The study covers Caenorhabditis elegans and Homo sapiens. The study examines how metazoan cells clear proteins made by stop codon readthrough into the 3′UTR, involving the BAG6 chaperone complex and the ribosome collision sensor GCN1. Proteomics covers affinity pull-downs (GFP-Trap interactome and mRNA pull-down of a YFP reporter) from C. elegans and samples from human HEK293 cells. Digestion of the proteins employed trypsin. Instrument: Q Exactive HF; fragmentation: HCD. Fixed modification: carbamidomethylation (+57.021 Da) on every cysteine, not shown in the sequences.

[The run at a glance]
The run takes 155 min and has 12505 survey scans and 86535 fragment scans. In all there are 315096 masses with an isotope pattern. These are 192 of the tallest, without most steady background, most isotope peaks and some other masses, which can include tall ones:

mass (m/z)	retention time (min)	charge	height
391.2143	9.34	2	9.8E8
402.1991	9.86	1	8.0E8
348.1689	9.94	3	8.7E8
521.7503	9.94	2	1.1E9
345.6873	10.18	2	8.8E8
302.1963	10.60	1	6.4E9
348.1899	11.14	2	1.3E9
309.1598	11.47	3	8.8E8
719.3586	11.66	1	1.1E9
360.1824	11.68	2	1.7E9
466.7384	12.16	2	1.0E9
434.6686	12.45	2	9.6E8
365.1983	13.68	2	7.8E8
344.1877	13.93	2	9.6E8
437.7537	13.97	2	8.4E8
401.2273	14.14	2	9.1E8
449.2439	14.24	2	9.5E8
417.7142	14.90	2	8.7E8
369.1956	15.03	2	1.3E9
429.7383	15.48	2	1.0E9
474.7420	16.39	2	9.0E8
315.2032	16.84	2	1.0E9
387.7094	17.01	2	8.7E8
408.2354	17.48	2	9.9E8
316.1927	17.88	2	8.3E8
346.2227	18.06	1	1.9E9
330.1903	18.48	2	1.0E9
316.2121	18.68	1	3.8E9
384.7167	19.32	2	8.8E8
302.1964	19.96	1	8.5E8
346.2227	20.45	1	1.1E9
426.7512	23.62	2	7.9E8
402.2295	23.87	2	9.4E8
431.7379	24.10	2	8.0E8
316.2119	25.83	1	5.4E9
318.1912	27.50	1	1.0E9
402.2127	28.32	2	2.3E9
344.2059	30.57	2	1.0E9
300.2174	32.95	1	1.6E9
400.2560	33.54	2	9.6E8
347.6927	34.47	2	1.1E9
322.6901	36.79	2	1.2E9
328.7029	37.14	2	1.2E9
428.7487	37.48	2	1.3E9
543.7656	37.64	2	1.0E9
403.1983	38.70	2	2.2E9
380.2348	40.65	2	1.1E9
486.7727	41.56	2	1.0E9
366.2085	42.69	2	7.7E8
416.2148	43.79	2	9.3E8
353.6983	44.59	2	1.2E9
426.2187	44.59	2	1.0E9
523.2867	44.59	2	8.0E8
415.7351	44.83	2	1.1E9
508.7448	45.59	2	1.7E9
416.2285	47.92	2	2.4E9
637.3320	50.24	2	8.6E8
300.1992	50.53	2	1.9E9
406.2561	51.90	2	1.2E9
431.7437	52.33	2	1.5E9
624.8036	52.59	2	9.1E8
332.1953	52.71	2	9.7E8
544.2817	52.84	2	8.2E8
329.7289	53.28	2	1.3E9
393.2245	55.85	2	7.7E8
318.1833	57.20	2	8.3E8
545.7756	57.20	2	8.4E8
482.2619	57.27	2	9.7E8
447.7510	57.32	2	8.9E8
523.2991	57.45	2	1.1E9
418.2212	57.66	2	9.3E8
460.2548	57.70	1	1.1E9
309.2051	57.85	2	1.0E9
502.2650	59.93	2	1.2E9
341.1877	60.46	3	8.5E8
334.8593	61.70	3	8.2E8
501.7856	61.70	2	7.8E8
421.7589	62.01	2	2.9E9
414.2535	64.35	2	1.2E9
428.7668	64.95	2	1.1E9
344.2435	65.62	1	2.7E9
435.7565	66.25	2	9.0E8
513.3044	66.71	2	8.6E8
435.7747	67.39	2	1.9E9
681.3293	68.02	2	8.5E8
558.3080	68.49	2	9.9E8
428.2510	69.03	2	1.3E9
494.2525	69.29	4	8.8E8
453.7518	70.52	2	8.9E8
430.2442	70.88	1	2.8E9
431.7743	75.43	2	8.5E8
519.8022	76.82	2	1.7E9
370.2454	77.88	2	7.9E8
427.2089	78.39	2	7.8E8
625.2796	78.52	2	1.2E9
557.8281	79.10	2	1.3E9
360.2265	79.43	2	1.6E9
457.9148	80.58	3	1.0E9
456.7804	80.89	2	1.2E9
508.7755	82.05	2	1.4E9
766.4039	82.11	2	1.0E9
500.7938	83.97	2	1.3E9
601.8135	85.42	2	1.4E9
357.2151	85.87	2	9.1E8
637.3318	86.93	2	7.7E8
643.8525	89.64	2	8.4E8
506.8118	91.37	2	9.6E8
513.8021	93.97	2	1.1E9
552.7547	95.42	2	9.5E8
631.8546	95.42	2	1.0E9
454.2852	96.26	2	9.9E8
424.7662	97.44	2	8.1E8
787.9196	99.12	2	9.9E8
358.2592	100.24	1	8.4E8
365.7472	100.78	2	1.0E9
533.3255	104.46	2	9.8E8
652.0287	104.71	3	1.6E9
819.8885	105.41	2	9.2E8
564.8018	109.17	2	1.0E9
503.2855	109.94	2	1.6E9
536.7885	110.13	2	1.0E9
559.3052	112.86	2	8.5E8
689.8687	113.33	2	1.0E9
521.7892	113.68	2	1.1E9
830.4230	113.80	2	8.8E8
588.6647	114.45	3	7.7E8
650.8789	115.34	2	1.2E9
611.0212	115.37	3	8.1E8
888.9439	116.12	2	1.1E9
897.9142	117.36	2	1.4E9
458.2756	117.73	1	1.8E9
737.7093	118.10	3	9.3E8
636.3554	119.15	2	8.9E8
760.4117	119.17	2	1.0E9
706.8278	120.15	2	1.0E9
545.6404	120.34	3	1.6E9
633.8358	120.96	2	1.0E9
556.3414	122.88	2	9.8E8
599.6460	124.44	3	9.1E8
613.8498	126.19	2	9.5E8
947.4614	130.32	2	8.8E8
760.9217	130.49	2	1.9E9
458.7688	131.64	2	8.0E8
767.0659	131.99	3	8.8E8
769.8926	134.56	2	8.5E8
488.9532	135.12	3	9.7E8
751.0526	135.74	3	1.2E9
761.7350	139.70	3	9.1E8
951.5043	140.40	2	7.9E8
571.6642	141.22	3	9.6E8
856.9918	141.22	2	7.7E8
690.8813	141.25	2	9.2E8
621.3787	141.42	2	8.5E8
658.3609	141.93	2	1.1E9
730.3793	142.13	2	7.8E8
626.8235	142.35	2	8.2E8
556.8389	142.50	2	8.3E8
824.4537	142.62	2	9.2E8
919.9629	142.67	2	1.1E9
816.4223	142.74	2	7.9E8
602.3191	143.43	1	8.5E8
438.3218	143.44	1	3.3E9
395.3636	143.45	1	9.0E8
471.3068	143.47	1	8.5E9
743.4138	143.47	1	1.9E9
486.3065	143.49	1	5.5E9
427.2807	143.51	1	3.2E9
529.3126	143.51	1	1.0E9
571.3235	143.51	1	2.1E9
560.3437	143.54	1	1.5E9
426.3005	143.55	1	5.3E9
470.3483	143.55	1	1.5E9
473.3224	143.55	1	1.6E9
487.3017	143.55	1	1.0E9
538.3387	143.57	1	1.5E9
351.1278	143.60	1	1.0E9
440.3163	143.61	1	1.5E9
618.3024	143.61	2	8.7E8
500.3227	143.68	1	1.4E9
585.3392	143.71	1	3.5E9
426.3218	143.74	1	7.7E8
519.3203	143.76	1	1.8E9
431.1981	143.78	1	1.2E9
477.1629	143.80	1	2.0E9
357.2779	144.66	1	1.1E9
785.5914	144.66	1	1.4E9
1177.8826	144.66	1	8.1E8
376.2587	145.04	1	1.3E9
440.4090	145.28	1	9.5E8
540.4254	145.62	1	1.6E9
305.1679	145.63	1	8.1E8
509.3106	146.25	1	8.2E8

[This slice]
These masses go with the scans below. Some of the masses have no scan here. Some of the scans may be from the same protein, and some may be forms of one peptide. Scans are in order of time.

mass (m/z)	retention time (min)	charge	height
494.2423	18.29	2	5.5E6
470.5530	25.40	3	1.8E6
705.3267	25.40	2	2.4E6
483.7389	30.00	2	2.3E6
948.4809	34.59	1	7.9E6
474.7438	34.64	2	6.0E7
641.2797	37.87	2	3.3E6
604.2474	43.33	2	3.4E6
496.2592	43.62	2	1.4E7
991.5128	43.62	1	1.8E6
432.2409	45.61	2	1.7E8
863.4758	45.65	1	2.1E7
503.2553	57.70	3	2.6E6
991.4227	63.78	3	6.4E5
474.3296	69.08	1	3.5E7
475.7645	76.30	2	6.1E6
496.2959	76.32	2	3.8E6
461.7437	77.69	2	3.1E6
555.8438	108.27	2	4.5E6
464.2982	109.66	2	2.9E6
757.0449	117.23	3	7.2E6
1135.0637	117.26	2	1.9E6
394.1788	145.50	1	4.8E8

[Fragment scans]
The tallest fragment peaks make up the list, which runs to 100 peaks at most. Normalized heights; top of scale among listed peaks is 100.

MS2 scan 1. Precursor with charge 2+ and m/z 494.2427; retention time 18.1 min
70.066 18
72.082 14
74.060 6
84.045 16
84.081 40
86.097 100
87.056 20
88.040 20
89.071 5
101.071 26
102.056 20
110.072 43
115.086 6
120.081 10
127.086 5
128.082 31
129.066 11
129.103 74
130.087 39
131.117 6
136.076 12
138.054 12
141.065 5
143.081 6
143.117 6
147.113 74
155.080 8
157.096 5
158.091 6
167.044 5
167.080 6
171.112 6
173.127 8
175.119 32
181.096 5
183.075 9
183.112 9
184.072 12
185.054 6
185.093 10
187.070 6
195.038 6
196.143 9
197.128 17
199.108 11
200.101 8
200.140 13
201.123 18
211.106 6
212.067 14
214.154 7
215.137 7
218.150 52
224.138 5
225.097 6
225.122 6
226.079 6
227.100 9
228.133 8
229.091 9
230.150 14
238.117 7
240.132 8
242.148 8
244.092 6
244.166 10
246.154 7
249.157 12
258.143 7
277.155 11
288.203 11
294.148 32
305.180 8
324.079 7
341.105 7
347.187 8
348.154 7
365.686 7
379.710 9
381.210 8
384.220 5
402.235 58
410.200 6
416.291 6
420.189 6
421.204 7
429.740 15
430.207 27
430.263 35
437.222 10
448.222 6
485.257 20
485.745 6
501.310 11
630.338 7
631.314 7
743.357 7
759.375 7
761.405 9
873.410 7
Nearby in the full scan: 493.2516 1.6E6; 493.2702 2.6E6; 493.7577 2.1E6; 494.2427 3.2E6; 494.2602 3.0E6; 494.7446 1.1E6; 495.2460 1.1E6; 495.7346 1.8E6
Identified fragments:
immonium P	70.066
immonium V	72.082
immonium E-H2O	84.045
immonium K-NH3	84.081
a1	87.056
immonium E	102.056
y1-H2O	129.103
y1-NH3	130.087
y1	147.113
y2-H2O	200.140
y2-NH3	201.123
b2-NH3	212.067
y2	218.150
b2	229.091
y5-H2O 2+	242.148
y3	305.180
b3-NH3	341.105
y4-H2O	384.220
y4	402.235
y8 2+	437.222
y5	501.310
y6	630.338
y7	759.375
Top candidate: NNEEVPSAK [99%]
Source protein: Eukaryotic translation initiation factor 5B (iffb-1, G5EGT7)

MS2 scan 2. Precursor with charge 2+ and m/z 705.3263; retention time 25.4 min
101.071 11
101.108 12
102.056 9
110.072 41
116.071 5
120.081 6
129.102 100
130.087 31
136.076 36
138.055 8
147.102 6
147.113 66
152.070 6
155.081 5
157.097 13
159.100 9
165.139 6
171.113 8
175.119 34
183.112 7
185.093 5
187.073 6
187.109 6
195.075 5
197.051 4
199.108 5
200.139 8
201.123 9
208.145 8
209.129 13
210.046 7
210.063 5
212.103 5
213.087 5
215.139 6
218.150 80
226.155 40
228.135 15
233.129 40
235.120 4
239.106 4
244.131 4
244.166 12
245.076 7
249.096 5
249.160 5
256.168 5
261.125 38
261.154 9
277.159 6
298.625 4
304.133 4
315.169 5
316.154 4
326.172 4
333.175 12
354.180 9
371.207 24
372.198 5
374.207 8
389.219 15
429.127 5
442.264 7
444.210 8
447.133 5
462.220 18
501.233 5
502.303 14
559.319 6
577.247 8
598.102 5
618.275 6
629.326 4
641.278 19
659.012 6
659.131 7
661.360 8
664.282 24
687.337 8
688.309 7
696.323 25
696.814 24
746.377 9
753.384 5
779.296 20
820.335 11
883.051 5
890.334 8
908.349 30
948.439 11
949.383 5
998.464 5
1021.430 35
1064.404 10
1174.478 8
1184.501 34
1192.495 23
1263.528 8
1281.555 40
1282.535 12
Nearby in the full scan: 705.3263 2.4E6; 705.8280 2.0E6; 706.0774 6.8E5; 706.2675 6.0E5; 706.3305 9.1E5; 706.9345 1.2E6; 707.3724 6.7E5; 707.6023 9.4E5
Identified fragments:
a1	101.108
immonium E	102.056
y1-H2O	129.102
y1-NH3	130.087
immonium Y	136.076
y1	147.113
internal-DA	187.073
y2-H2O	200.139
y2-NH3	201.123
b2-H2O	208.145
b2-NH3	209.129
y2	218.150
b2	226.155
internal-PY-CO	233.129
internal-ED	245.076
internal-PY	261.125
y3-H2O	315.169
y3-NH3	316.154
y3	333.175
b3-H2O	371.207
b3-NH3	372.198
internal-PYI	374.207
b3	389.219
y4-H2O	444.210
internal-EDSD	447.133
y4	462.220
b4	502.303
y5	577.247
internal-PYIED	618.275
y11 2+	641.278
y6	664.282
p-H2O 2+	696.323
p-NH3 2+	696.814
b6	746.377
y7	779.296
y8-H2O	890.334
y8	908.349
b8	948.439
y9	1021.430
b10-H2O	1174.478
y10	1184.501
b10	1192.495
b11	1263.528
y11	1281.555
Top candidate: KPYIEDSDEDAK [99%]
Source protein: Ubiquitin carboxyl-terminal hydrolase (usp-4, V6CJY2)

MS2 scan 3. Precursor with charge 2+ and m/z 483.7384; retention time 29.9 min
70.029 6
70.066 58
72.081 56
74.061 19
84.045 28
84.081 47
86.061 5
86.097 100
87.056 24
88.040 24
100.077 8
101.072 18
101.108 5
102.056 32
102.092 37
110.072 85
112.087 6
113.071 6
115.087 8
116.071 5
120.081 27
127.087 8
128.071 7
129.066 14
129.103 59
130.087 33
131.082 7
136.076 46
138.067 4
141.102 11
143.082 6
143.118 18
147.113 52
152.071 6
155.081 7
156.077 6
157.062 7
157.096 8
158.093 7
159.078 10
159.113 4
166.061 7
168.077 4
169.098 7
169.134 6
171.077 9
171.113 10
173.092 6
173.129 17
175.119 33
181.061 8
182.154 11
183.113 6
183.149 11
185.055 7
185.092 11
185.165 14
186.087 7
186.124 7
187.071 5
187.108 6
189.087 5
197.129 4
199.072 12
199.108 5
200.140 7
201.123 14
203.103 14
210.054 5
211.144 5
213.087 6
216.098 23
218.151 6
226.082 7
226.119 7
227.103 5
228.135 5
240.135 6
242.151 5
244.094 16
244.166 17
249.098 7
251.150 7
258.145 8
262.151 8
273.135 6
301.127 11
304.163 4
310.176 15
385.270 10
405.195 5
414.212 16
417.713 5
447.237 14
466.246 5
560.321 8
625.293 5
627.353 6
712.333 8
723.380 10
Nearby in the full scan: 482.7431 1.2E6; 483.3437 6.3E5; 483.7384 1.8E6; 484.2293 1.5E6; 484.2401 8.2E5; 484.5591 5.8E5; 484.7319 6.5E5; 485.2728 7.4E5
Identified fragments:
immonium E-H2O	84.045
immonium K-NH3	84.081
immonium L/I	86.097
a1	87.056
immonium K	101.108
immonium E	102.056
immonium H	110.072
y1-H2O	129.103
y1-NH3	130.087
immonium Y	136.076
y1	147.113
a2	216.098
b2-H2O	226.082
b2	244.094
y2	310.176
internal-YIH	414.212
y6-H2O 2+	417.713
y3	447.237
y4	560.321
y5	723.380
Top candidate: NEYIHYK [98%]
Source protein: Eukaryotic translation initiation factor 5B (iffb-1, G5EGT7)

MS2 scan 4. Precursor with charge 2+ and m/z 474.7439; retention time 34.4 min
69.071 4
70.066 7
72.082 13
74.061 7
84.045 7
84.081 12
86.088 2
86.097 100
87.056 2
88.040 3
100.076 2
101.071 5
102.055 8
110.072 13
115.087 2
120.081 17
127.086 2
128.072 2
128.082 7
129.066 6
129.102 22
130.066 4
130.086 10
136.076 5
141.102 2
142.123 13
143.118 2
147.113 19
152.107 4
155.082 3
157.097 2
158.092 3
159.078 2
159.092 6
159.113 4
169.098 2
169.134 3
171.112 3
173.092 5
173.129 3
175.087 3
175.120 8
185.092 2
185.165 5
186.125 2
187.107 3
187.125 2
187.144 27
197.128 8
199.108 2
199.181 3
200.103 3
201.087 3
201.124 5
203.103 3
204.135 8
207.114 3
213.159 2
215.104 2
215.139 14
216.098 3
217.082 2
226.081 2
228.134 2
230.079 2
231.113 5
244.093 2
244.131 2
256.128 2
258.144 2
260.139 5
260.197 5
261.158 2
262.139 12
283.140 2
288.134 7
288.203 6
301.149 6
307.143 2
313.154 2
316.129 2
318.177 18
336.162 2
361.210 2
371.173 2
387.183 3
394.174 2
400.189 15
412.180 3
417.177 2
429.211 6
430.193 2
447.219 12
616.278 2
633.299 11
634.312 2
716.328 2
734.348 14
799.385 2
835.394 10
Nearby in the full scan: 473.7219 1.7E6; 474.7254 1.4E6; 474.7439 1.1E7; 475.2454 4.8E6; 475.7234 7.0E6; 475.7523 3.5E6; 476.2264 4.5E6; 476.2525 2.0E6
Identified fragments:
immonium T	74.061
immonium E-H2O	84.045
immonium K-NH3	84.081
immonium L/I	86.097
immonium N	87.056
immonium E	102.055
y1-H2O	129.102
y1-NH3	130.086
y1	147.113
immonium W	159.092
internal-TT-H2O	185.092
y2-H2O	186.125
y2-NH3	187.107
a2	187.144
b2-H2O	197.128
internal-TT	203.103
y2	204.135
b2	215.139
internal-EN-CO	216.098
internal-EN-H2O	226.081
internal-EN	244.093
internal-TW-CO	260.139
internal-TW	288.134
y3-NH3	301.149
internal-WE	316.129
y3	318.177
internal-TWE	417.177
y4-H2O	429.211
y4-NH3	430.193
y4	447.219
y5-NH3	616.278
y5	633.299
y6	734.348
y7	835.394
Top candidate: ITTWENGK [99%]
Source protein: ATP synthase subunit epsilon, mitochondrial (hpo-18, O16298)

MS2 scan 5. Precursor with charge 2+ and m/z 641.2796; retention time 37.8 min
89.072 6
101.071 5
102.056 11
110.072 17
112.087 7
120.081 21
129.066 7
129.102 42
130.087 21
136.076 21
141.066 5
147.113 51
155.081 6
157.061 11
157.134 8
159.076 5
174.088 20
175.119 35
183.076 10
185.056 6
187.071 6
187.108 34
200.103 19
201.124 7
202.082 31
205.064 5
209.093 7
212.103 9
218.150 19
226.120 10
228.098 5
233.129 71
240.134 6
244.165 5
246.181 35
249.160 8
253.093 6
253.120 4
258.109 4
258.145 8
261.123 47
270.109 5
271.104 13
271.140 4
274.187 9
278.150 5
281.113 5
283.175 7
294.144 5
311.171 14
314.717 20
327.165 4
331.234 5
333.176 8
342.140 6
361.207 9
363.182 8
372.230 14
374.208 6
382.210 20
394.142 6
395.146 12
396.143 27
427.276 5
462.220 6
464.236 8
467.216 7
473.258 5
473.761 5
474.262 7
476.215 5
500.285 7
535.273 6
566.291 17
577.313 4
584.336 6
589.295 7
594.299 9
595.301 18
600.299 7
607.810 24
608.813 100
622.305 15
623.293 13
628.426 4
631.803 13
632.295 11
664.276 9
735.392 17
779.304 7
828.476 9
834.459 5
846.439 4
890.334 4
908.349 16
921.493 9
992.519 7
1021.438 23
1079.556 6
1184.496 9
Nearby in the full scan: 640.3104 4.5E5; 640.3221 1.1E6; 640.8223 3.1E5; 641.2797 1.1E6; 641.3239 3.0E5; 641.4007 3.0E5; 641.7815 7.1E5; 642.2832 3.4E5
Compared with scan 2, the neutral mass is about 128.09 Da lighter. The peaks in common include scan 2's y2, y3, y4, y6, y7, y8, y9 and y10. Moved by the same mass: scan 2's b3 to 261.123 (b2 here), b4 to 374.208 (b3 here).
Identified fragments:
immonium E	102.056
y1-H2O	129.102
y1-NH3	130.087
immonium Y	136.076
y1	147.113
y2-NH3	201.124
y2	218.150
a2	233.129
b2	261.123
y3	333.176
b3	374.208
y4	462.220
y6	664.276
y7	779.304
y8-H2O	890.334
y8	908.349
y9	1021.438
y10	1184.496
Top candidate: PYIEDSDEDAK [99%]
Source protein: Ubiquitin carboxyl-terminal hydrolase (usp-4, V6CJY2)

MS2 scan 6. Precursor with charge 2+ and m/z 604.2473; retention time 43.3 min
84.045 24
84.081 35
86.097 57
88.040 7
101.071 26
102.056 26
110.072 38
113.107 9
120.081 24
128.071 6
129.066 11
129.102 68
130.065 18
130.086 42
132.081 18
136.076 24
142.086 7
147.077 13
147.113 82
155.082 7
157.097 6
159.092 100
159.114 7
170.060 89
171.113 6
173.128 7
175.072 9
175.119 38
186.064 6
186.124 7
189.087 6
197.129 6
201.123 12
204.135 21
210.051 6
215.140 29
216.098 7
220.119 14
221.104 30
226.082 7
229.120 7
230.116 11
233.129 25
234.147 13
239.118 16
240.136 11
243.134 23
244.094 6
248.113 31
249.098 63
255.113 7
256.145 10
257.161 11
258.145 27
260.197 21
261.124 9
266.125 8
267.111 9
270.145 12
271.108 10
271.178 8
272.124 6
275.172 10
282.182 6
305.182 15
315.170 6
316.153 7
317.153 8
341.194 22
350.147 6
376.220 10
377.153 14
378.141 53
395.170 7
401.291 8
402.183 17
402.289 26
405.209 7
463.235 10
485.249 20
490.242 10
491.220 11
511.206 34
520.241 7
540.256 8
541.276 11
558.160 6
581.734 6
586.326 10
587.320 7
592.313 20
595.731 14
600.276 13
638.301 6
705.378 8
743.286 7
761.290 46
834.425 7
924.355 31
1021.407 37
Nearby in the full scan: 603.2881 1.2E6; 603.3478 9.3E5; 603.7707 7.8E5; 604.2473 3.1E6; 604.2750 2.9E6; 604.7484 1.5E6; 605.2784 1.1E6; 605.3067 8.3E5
Identified fragments: no assignments
Top candidate: none found

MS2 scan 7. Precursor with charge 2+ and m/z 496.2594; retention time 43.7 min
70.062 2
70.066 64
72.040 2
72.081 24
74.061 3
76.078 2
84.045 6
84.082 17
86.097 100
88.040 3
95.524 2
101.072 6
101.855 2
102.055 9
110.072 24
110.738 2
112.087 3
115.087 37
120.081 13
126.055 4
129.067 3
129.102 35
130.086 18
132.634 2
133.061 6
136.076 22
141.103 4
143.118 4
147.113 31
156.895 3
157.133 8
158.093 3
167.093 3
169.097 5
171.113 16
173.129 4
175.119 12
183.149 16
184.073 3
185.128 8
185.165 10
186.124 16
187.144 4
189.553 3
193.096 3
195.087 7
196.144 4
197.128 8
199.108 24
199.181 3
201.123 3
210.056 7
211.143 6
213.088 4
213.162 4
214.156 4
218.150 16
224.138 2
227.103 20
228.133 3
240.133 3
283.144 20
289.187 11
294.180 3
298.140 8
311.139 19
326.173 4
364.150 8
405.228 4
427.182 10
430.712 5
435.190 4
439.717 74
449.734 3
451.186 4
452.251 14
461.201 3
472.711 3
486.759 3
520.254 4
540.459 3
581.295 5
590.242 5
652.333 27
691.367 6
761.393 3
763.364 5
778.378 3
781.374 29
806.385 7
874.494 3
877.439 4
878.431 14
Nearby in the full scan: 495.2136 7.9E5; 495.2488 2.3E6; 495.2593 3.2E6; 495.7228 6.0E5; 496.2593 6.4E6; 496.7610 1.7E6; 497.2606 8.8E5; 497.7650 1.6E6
Identified fragments:
immonium P	70.066
immonium E-H2O	84.045
immonium K-NH3	84.082
immonium L/I	86.097
immonium E	102.055
y1-H2O	129.102
y1-NH3	130.086
immonium Y	136.076
y1	147.113
a2	183.149
internal-PE-CO	199.108
y2-NH3	201.123
b2	211.143
y2	218.150
internal-PE	227.103
y3	289.187
internal-PEA	298.140
internal-AEY	364.150
internal-PEAE	427.182
y8-H2O 2+	430.712
internal-AEYA	435.190
y8 2+	439.717
y4	452.251
y5	581.295
internal-PEAEY	590.242
y6	652.333
y7-H2O	763.364
y7	781.374
y8	878.431
Top candidate: LPEAEYAAK [99%]
Source protein: Ubiquitin carboxyl-terminal hydrolase (usp-4, V6CJY2)

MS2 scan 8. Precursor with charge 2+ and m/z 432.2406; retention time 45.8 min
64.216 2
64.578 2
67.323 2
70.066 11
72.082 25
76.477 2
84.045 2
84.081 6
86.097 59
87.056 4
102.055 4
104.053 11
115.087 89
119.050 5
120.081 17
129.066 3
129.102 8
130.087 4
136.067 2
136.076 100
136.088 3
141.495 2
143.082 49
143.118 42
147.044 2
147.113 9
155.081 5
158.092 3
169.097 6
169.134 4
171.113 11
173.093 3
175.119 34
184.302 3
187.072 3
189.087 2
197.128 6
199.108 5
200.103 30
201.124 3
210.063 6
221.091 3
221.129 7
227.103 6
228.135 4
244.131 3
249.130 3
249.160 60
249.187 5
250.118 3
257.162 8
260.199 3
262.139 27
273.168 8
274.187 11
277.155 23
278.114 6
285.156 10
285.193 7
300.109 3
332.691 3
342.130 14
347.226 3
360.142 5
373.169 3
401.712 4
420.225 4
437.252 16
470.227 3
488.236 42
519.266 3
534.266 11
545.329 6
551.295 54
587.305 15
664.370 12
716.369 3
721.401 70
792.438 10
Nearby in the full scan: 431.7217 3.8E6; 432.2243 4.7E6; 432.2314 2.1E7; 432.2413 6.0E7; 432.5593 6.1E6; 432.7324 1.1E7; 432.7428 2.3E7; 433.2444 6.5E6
Identified fragments:
immonium V	72.082
immonium L/I	86.097
immonium N	87.056
a2	115.087
internal-AG	129.066
immonium Y	136.076
b2	143.082
internal-GL-CO	143.118
y1-NH3	158.092
internal-GL	171.113
y1	175.119
b3	200.103
internal-LN	228.135
internal-NY-CO	250.118
y2-NH3	257.162
y2	274.187
internal-NY	278.114
internal-GLN	285.156
y5 2+	332.691
y3-NH3	420.225
y3	437.252
y4-NH3	534.266
y4	551.295
y6	721.401
y7	792.438
Top candidate: AAGLNYVR [99%]
Source protein: ATP synthase subunit epsilon, mitochondrial (hpo-18, O16298)

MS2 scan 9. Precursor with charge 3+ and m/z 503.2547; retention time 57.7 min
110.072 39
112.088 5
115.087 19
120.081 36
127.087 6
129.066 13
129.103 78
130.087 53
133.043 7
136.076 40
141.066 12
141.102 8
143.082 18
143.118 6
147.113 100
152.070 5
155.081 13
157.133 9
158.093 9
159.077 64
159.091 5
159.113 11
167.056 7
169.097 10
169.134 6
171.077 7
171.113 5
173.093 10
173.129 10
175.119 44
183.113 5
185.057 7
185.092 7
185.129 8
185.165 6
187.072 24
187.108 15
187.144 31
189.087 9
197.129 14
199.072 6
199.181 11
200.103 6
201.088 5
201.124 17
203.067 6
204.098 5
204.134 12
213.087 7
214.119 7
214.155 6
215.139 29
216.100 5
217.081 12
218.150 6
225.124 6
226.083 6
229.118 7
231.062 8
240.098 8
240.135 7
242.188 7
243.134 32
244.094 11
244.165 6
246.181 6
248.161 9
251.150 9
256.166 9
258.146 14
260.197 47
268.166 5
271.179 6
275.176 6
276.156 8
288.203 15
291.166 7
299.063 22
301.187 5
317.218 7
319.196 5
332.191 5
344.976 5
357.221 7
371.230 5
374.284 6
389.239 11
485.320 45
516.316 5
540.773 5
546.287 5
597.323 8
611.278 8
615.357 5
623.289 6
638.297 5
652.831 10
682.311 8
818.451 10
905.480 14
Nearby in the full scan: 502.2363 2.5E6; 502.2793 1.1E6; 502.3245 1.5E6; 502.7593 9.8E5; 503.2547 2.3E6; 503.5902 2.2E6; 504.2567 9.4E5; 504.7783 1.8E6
Identified fragments: no assignments
Top candidate: none found

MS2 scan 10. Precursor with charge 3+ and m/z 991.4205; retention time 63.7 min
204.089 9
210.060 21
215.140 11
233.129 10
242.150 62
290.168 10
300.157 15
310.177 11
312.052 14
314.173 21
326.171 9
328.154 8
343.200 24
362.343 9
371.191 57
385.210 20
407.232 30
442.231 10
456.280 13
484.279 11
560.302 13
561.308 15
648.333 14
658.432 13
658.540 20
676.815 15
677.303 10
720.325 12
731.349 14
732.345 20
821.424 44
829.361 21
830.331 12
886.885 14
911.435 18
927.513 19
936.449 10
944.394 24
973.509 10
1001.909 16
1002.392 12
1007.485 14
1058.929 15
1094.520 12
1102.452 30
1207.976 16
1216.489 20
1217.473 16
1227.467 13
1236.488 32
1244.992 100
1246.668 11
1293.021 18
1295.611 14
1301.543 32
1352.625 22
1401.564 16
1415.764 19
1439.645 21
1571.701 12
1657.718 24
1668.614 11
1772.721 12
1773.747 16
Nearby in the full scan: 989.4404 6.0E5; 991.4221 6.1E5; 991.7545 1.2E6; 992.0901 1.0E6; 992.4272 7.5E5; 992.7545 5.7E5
Identified fragments:
b3	242.150
internal-VAE	300.157
y2	310.177
internal-AEL	314.173
a4	343.200
b4	371.191
y3	407.232
b5	484.279
y12 2+	676.815
y13 2+	720.325
y6	821.424
y15 2+	829.361
y16 2+	886.885
y7	936.449
y17 2+	944.394
y18 2+	1001.909
y8	1007.485
y19 2+	1058.929
y9	1094.520
y20 2+	1102.452
y23-NH3 2+	1207.976
y23 2+	1216.489
y24-NH3 2+	1236.488
y24 2+	1244.992
y25-NH3 2+	1293.021
y11	1295.611
y25 2+	1301.543
y12	1352.625
y27 2+	1401.564
y13	1439.645
y15	1657.718
y16	1772.721
Top candidate: AVAELGGGNSNDDDSMSGSNSADEREPYK [99%]
Source protein: Ubiquitin carboxyl-terminal hydrolase (usp-4, V6CJY2)

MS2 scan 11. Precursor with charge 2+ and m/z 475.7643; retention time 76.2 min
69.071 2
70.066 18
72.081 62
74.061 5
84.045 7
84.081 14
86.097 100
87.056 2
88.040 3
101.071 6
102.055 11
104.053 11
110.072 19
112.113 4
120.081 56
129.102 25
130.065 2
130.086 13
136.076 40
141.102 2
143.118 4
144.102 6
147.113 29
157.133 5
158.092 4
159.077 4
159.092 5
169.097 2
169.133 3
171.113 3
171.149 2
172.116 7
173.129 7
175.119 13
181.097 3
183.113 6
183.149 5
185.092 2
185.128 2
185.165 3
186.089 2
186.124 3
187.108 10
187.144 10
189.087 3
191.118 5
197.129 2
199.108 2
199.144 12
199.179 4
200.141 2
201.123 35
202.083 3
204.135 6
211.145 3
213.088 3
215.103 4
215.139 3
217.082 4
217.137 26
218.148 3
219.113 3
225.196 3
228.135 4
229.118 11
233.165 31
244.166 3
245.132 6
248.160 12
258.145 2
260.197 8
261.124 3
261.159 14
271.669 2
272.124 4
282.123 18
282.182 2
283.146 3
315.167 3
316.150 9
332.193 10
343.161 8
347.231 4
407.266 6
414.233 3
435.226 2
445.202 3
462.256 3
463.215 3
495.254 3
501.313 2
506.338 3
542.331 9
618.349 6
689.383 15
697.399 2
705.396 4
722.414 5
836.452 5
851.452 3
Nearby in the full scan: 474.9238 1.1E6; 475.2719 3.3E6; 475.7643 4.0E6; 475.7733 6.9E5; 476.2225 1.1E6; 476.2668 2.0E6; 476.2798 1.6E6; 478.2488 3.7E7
Identified fragments:
immonium V	72.081
immonium T	74.061
immonium E-H2O	84.045
immonium K-NH3	84.081
immonium L/I	86.097
immonium D	88.040
immonium E	102.055
immonium F	120.081
y1-H2O	129.102
y1-NH3	130.086
y1	147.113
a2	201.123
b2	229.118
y2	260.197
internal-TDV	316.150
y3	407.266
internal-TDVF	463.215
y4	506.338
y6	722.414
y7	851.452
Top candidate: VETDVFIK [90%]
Source protein: Autophagy-related protein 2 (atg-2, Q21480)

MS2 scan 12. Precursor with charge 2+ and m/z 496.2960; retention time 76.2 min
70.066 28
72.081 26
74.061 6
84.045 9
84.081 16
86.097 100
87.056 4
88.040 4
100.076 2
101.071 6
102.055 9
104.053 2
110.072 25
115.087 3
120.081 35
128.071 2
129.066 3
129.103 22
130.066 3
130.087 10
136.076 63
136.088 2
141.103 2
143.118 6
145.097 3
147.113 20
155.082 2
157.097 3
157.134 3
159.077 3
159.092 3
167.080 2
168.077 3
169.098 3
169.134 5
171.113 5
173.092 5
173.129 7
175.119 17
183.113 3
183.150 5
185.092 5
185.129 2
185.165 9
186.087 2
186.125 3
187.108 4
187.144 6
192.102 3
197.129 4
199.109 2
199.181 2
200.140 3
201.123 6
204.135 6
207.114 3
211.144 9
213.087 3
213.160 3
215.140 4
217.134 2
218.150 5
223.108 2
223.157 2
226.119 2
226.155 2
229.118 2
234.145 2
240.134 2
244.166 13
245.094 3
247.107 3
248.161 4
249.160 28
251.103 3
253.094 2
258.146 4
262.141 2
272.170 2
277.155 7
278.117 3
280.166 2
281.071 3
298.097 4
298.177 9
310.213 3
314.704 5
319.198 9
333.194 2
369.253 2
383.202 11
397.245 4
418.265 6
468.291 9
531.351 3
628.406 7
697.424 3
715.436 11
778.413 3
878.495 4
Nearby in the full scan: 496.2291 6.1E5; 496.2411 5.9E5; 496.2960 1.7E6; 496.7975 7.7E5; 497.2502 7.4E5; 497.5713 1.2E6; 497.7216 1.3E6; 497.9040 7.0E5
Identified fragments:
immonium P	70.066
immonium V	72.081
immonium T	74.061
immonium K-NH3	84.081
immonium L/I	86.097
y1-H2O	129.103
y1-NH3	130.087
immonium Y	136.076
internal-VA-CO	143.118
internal-AT-CO	145.097
y1	147.113
internal-AT-H2O	155.082
internal-SP-CO	157.097
internal-SP-H2O	167.080
internal-VA	171.113
internal-AT	173.092
internal-PL-CO	183.150
internal-SP	185.092
internal-LV-CO	185.165
y4-NH3 2+	201.123
internal-PL	211.144
internal-LV	213.160
internal-YS-CO	223.108
y2	248.161
a2	249.160
internal-YS	251.103
b2	277.155
internal-SPL-H2O	280.166
internal-SPL	298.177
internal-PLV	310.213
y6 2+	314.704
y3	319.198
internal-SPLV	397.245
y4	418.265
y5	531.351
y6	628.406
y7-H2O	697.424
y7	715.436
y8	878.495
Top candidate: IYSPLVATK [99%]
Source protein: Mitotic checkpoint serine/threonine-protein kinase bub-1 (bub-1, Q21776)

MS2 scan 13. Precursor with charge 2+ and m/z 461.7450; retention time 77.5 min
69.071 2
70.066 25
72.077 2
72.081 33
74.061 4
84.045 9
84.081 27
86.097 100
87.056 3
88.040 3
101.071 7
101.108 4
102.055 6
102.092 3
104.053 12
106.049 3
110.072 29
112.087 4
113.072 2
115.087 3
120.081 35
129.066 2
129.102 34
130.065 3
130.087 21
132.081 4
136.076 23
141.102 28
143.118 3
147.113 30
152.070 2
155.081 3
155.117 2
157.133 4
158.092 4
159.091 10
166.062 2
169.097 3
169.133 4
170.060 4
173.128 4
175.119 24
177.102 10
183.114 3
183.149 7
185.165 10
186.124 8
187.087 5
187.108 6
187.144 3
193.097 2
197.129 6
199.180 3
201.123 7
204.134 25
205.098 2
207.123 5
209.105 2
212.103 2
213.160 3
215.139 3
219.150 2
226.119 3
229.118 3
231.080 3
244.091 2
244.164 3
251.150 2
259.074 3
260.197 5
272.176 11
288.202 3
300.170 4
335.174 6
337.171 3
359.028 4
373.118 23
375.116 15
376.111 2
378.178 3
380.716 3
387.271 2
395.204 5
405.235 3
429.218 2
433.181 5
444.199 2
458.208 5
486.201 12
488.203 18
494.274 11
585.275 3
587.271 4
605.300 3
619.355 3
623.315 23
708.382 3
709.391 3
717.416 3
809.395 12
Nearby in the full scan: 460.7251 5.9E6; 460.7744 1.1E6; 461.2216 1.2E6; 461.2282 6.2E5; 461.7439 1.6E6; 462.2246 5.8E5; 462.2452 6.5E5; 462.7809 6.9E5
Identified fragments:
immonium V	72.081
immonium E-H2O	84.045
immonium L/I	86.097
immonium E	102.055
immonium R-NH3	112.087
immonium Y	136.076
y1-NH3	158.092
immonium W	159.091
y1	175.119
a2	272.176
b2	300.170
y3-NH3	378.178
y3	395.204
b3	429.218
y4	494.274
y5-H2O	605.300
y5	623.315
y6	809.395
Top candidate: IWEVGYR [99%]
Source protein: Uncharacterized protein ZK1236.5 (ZK1236.5, P34621)

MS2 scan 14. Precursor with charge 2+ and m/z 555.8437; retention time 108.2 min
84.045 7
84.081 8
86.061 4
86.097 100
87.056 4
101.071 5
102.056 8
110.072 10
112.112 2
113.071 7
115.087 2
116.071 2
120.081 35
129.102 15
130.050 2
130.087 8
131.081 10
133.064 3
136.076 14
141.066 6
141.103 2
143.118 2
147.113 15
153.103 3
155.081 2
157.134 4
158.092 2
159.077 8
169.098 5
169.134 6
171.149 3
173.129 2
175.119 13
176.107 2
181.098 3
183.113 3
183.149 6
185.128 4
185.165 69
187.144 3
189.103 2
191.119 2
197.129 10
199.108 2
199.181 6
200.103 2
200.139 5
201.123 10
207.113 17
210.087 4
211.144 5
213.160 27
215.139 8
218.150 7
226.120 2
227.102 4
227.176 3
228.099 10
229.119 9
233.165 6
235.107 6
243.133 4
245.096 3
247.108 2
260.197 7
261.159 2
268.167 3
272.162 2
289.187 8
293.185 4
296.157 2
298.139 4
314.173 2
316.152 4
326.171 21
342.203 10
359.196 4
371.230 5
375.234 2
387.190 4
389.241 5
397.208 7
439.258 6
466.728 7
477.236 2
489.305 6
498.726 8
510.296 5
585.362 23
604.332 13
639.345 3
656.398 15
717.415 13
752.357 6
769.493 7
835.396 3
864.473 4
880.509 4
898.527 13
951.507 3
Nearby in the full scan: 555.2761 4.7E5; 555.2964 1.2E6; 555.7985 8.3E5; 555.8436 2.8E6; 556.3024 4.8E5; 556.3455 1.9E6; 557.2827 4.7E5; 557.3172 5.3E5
Identified fragments:
immonium E-H2O	84.045
immonium K-NH3	84.081
immonium L/I	86.097
immonium E	102.056
y1-H2O	129.102
y1-NH3	130.087
y1	147.113
a2	185.165
b2	213.160
y2	260.197
internal-APV	268.167
y5 2+	293.185
internal-EIA	314.173
internal-PVE	326.171
b3	342.203
y3-H2O	371.230
y3	389.241
internal-APVE	397.208
internal-PVEI	439.258
y5	585.362
y6	656.398
y8-H2O	880.509
y8	898.527
Top candidate: IVEIAPVEIK [95%]
Source protein: PDZ domain-containing protein (CELE_T19B10.5, Q22559)
Probable second peptide in the scan: GTSFLDSLAAK, charge 2, m/z 555.30; its peaks: b2 159.077, y2 218.150, y3 289.187, y5 489.305, y6 604.332, y7 717.415

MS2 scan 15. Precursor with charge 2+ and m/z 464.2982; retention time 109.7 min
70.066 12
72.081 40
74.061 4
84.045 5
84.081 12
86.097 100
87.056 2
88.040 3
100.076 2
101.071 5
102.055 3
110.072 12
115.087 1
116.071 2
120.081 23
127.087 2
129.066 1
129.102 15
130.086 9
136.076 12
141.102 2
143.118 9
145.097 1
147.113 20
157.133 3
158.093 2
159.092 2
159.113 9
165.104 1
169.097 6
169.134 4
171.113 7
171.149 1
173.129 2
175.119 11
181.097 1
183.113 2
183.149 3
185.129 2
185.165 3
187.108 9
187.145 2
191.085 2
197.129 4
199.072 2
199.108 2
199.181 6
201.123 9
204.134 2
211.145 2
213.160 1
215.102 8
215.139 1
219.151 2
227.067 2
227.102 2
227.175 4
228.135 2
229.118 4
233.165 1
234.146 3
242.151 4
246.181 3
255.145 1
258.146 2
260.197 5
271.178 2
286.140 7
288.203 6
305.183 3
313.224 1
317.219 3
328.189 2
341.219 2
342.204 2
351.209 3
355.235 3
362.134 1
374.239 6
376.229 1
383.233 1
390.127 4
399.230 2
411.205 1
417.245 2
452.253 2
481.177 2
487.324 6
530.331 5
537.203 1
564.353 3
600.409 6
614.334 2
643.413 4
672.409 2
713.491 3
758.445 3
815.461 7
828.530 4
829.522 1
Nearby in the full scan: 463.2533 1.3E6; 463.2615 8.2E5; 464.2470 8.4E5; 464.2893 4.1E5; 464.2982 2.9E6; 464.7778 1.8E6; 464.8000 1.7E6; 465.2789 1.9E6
Identified fragments:
immonium V	72.081
immonium K-NH3	84.081
immonium L/I	86.097
immonium D	88.040
y1-H2O	129.102
y1-NH3	130.086
y1	147.113
a2	187.108
b2	215.102
internal-GAV	228.135
internal-LGA	242.151
y2	246.181
y3	317.219
b3	328.189
internal-LGAV	341.219
internal-DIL	342.204
internal-LLGA	355.235
y4	374.239
y5	487.324
y6	600.409
y7	713.491
Top candidate: VDILLGAVK [99%]
Source protein: Autophagy-related protein 2 (atg-2, Q21480)
Probable second peptide in the scan: LGDILELR, charge 2, m/z 464.78; its peaks: b2 171.113, y1 175.119, b3 286.140, y2 288.203, y3 417.245, y4 530.331, y5 643.413, y6 758.445, y7 815.461

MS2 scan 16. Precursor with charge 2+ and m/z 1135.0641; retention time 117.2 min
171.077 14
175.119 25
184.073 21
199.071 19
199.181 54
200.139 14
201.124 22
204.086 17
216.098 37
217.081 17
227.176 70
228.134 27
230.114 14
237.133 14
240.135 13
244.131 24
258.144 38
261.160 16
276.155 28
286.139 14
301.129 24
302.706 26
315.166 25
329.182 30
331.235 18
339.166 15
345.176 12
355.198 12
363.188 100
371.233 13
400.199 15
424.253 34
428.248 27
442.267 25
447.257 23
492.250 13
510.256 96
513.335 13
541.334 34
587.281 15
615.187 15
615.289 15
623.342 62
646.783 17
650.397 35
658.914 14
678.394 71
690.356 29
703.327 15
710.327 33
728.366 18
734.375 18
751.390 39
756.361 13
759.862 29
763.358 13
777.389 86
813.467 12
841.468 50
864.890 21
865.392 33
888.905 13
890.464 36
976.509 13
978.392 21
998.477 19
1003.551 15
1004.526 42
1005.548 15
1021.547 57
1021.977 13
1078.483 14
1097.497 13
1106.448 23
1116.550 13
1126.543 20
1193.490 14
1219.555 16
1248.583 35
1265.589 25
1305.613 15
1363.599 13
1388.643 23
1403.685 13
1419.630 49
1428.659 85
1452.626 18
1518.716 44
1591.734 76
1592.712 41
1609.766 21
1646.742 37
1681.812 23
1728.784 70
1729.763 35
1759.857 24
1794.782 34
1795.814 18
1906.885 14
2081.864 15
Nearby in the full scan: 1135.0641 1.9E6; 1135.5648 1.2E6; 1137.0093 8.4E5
Identified fragments:
internal-SE-H2O	199.071
a2	199.181
internal-QV-CO	200.139
internal-LS	201.124
internal-SQ	216.098
internal-SE	217.081
b2	227.176
internal-QV	228.134
internal-VH	237.133
y2-H2O	258.144
internal-LF	261.160
y2	276.155
internal-HY	301.129
internal-SQV	315.166
internal-LSQ	329.182
y3-H2O	345.176
y3	363.188
internal-VHY	400.199
b4-H2O	424.253
internal-LSQV	428.248
b4	442.267
y4-H2O	492.250
y4	510.256
b5	541.334
y5	623.342
a6	650.397
b6	678.394
b12 2+	710.327
y6-NH3	734.375
y6	751.390
b13 2+	759.862
a7	813.467
b7	841.468
y14 2+	864.890
y14 2+ 13C	865.392
b8	1004.526
y9	1021.547
y17 2+	1021.977
b9-NH3	1116.550
p-NH3 2+	1126.543
b10	1248.583
y11	1265.589
b11	1305.613
b12	1419.630
y12	1428.659
b13	1518.716
y13	1591.734
y14	1728.784
b15	1759.857
Top candidate: ILSQVHYYEDGNVQLFSEK [99%]
Source protein: F-actin-capping protein subunit alpha (cap-1, P34685)

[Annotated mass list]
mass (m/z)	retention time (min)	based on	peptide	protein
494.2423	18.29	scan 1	NNEEVPSAK	iffb-1
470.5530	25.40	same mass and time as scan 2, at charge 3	KPYIEDSDEDAK	usp-4
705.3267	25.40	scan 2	KPYIEDSDEDAK	usp-4
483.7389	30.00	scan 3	NEYIHYK	iffb-1
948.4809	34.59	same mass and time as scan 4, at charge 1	ITTWENGK	hpo-18
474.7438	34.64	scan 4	ITTWENGK	hpo-18
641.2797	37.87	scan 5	PYIEDSDEDAK	usp-4
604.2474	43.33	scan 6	unknown	-
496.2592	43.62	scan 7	LPEAEYAAK	usp-4
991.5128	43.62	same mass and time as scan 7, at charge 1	LPEAEYAAK	usp-4
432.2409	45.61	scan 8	AAGLNYVR	hpo-18
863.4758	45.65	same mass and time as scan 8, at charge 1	AAGLNYVR	hpo-18
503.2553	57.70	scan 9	unknown	-
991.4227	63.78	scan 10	AVAELGGGNSNDDDSMSGSNSADEREPYK	usp-4
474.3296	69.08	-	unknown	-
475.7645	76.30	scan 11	VETDVFIK	atg-2
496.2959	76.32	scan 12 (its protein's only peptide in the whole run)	IYSPLVATK	bub-1 (rests on one peptide)
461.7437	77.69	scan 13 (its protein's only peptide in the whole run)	IWEVGYR	ZK1236.5 (rests on one peptide)
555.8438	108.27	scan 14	IVEIAPVEIK	PDZ domain-containing protein (Q22559)
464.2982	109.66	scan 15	VDILLGAVK	atg-2
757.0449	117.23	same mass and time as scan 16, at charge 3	ILSQVHYYEDGNVQLFSEK	cap-1
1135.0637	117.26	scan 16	ILSQVHYYEDGNVQLFSEK	cap-1
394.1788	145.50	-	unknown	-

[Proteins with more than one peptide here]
- Scans 1 and 3: 2 peptides of Eukaryotic translation initiation factor 5B (iffb-1, G5EGT7). These scans cover residues 771-777 and 998-1006 of its 1074 residues.
- Scans 2, 5, 7 and 10: 4 peptides of Ubiquitin carboxyl-terminal hydrolase (usp-4, V6CJY2). These scans cover residues 468-488 and 681-709 of its 980 residues.
- Scans 4 and 8: 2 peptides of ATP synthase subunit epsilon, mitochondrial (hpo-18, O16298). These scans cover residues 6-13 and 44-51 of its 54 residues.
- Scans 11 and 15: 2 peptides of Autophagy-related protein 2 (atg-2, Q21480). These scans cover residues 370-377 and 642-650 of its 2290 residues.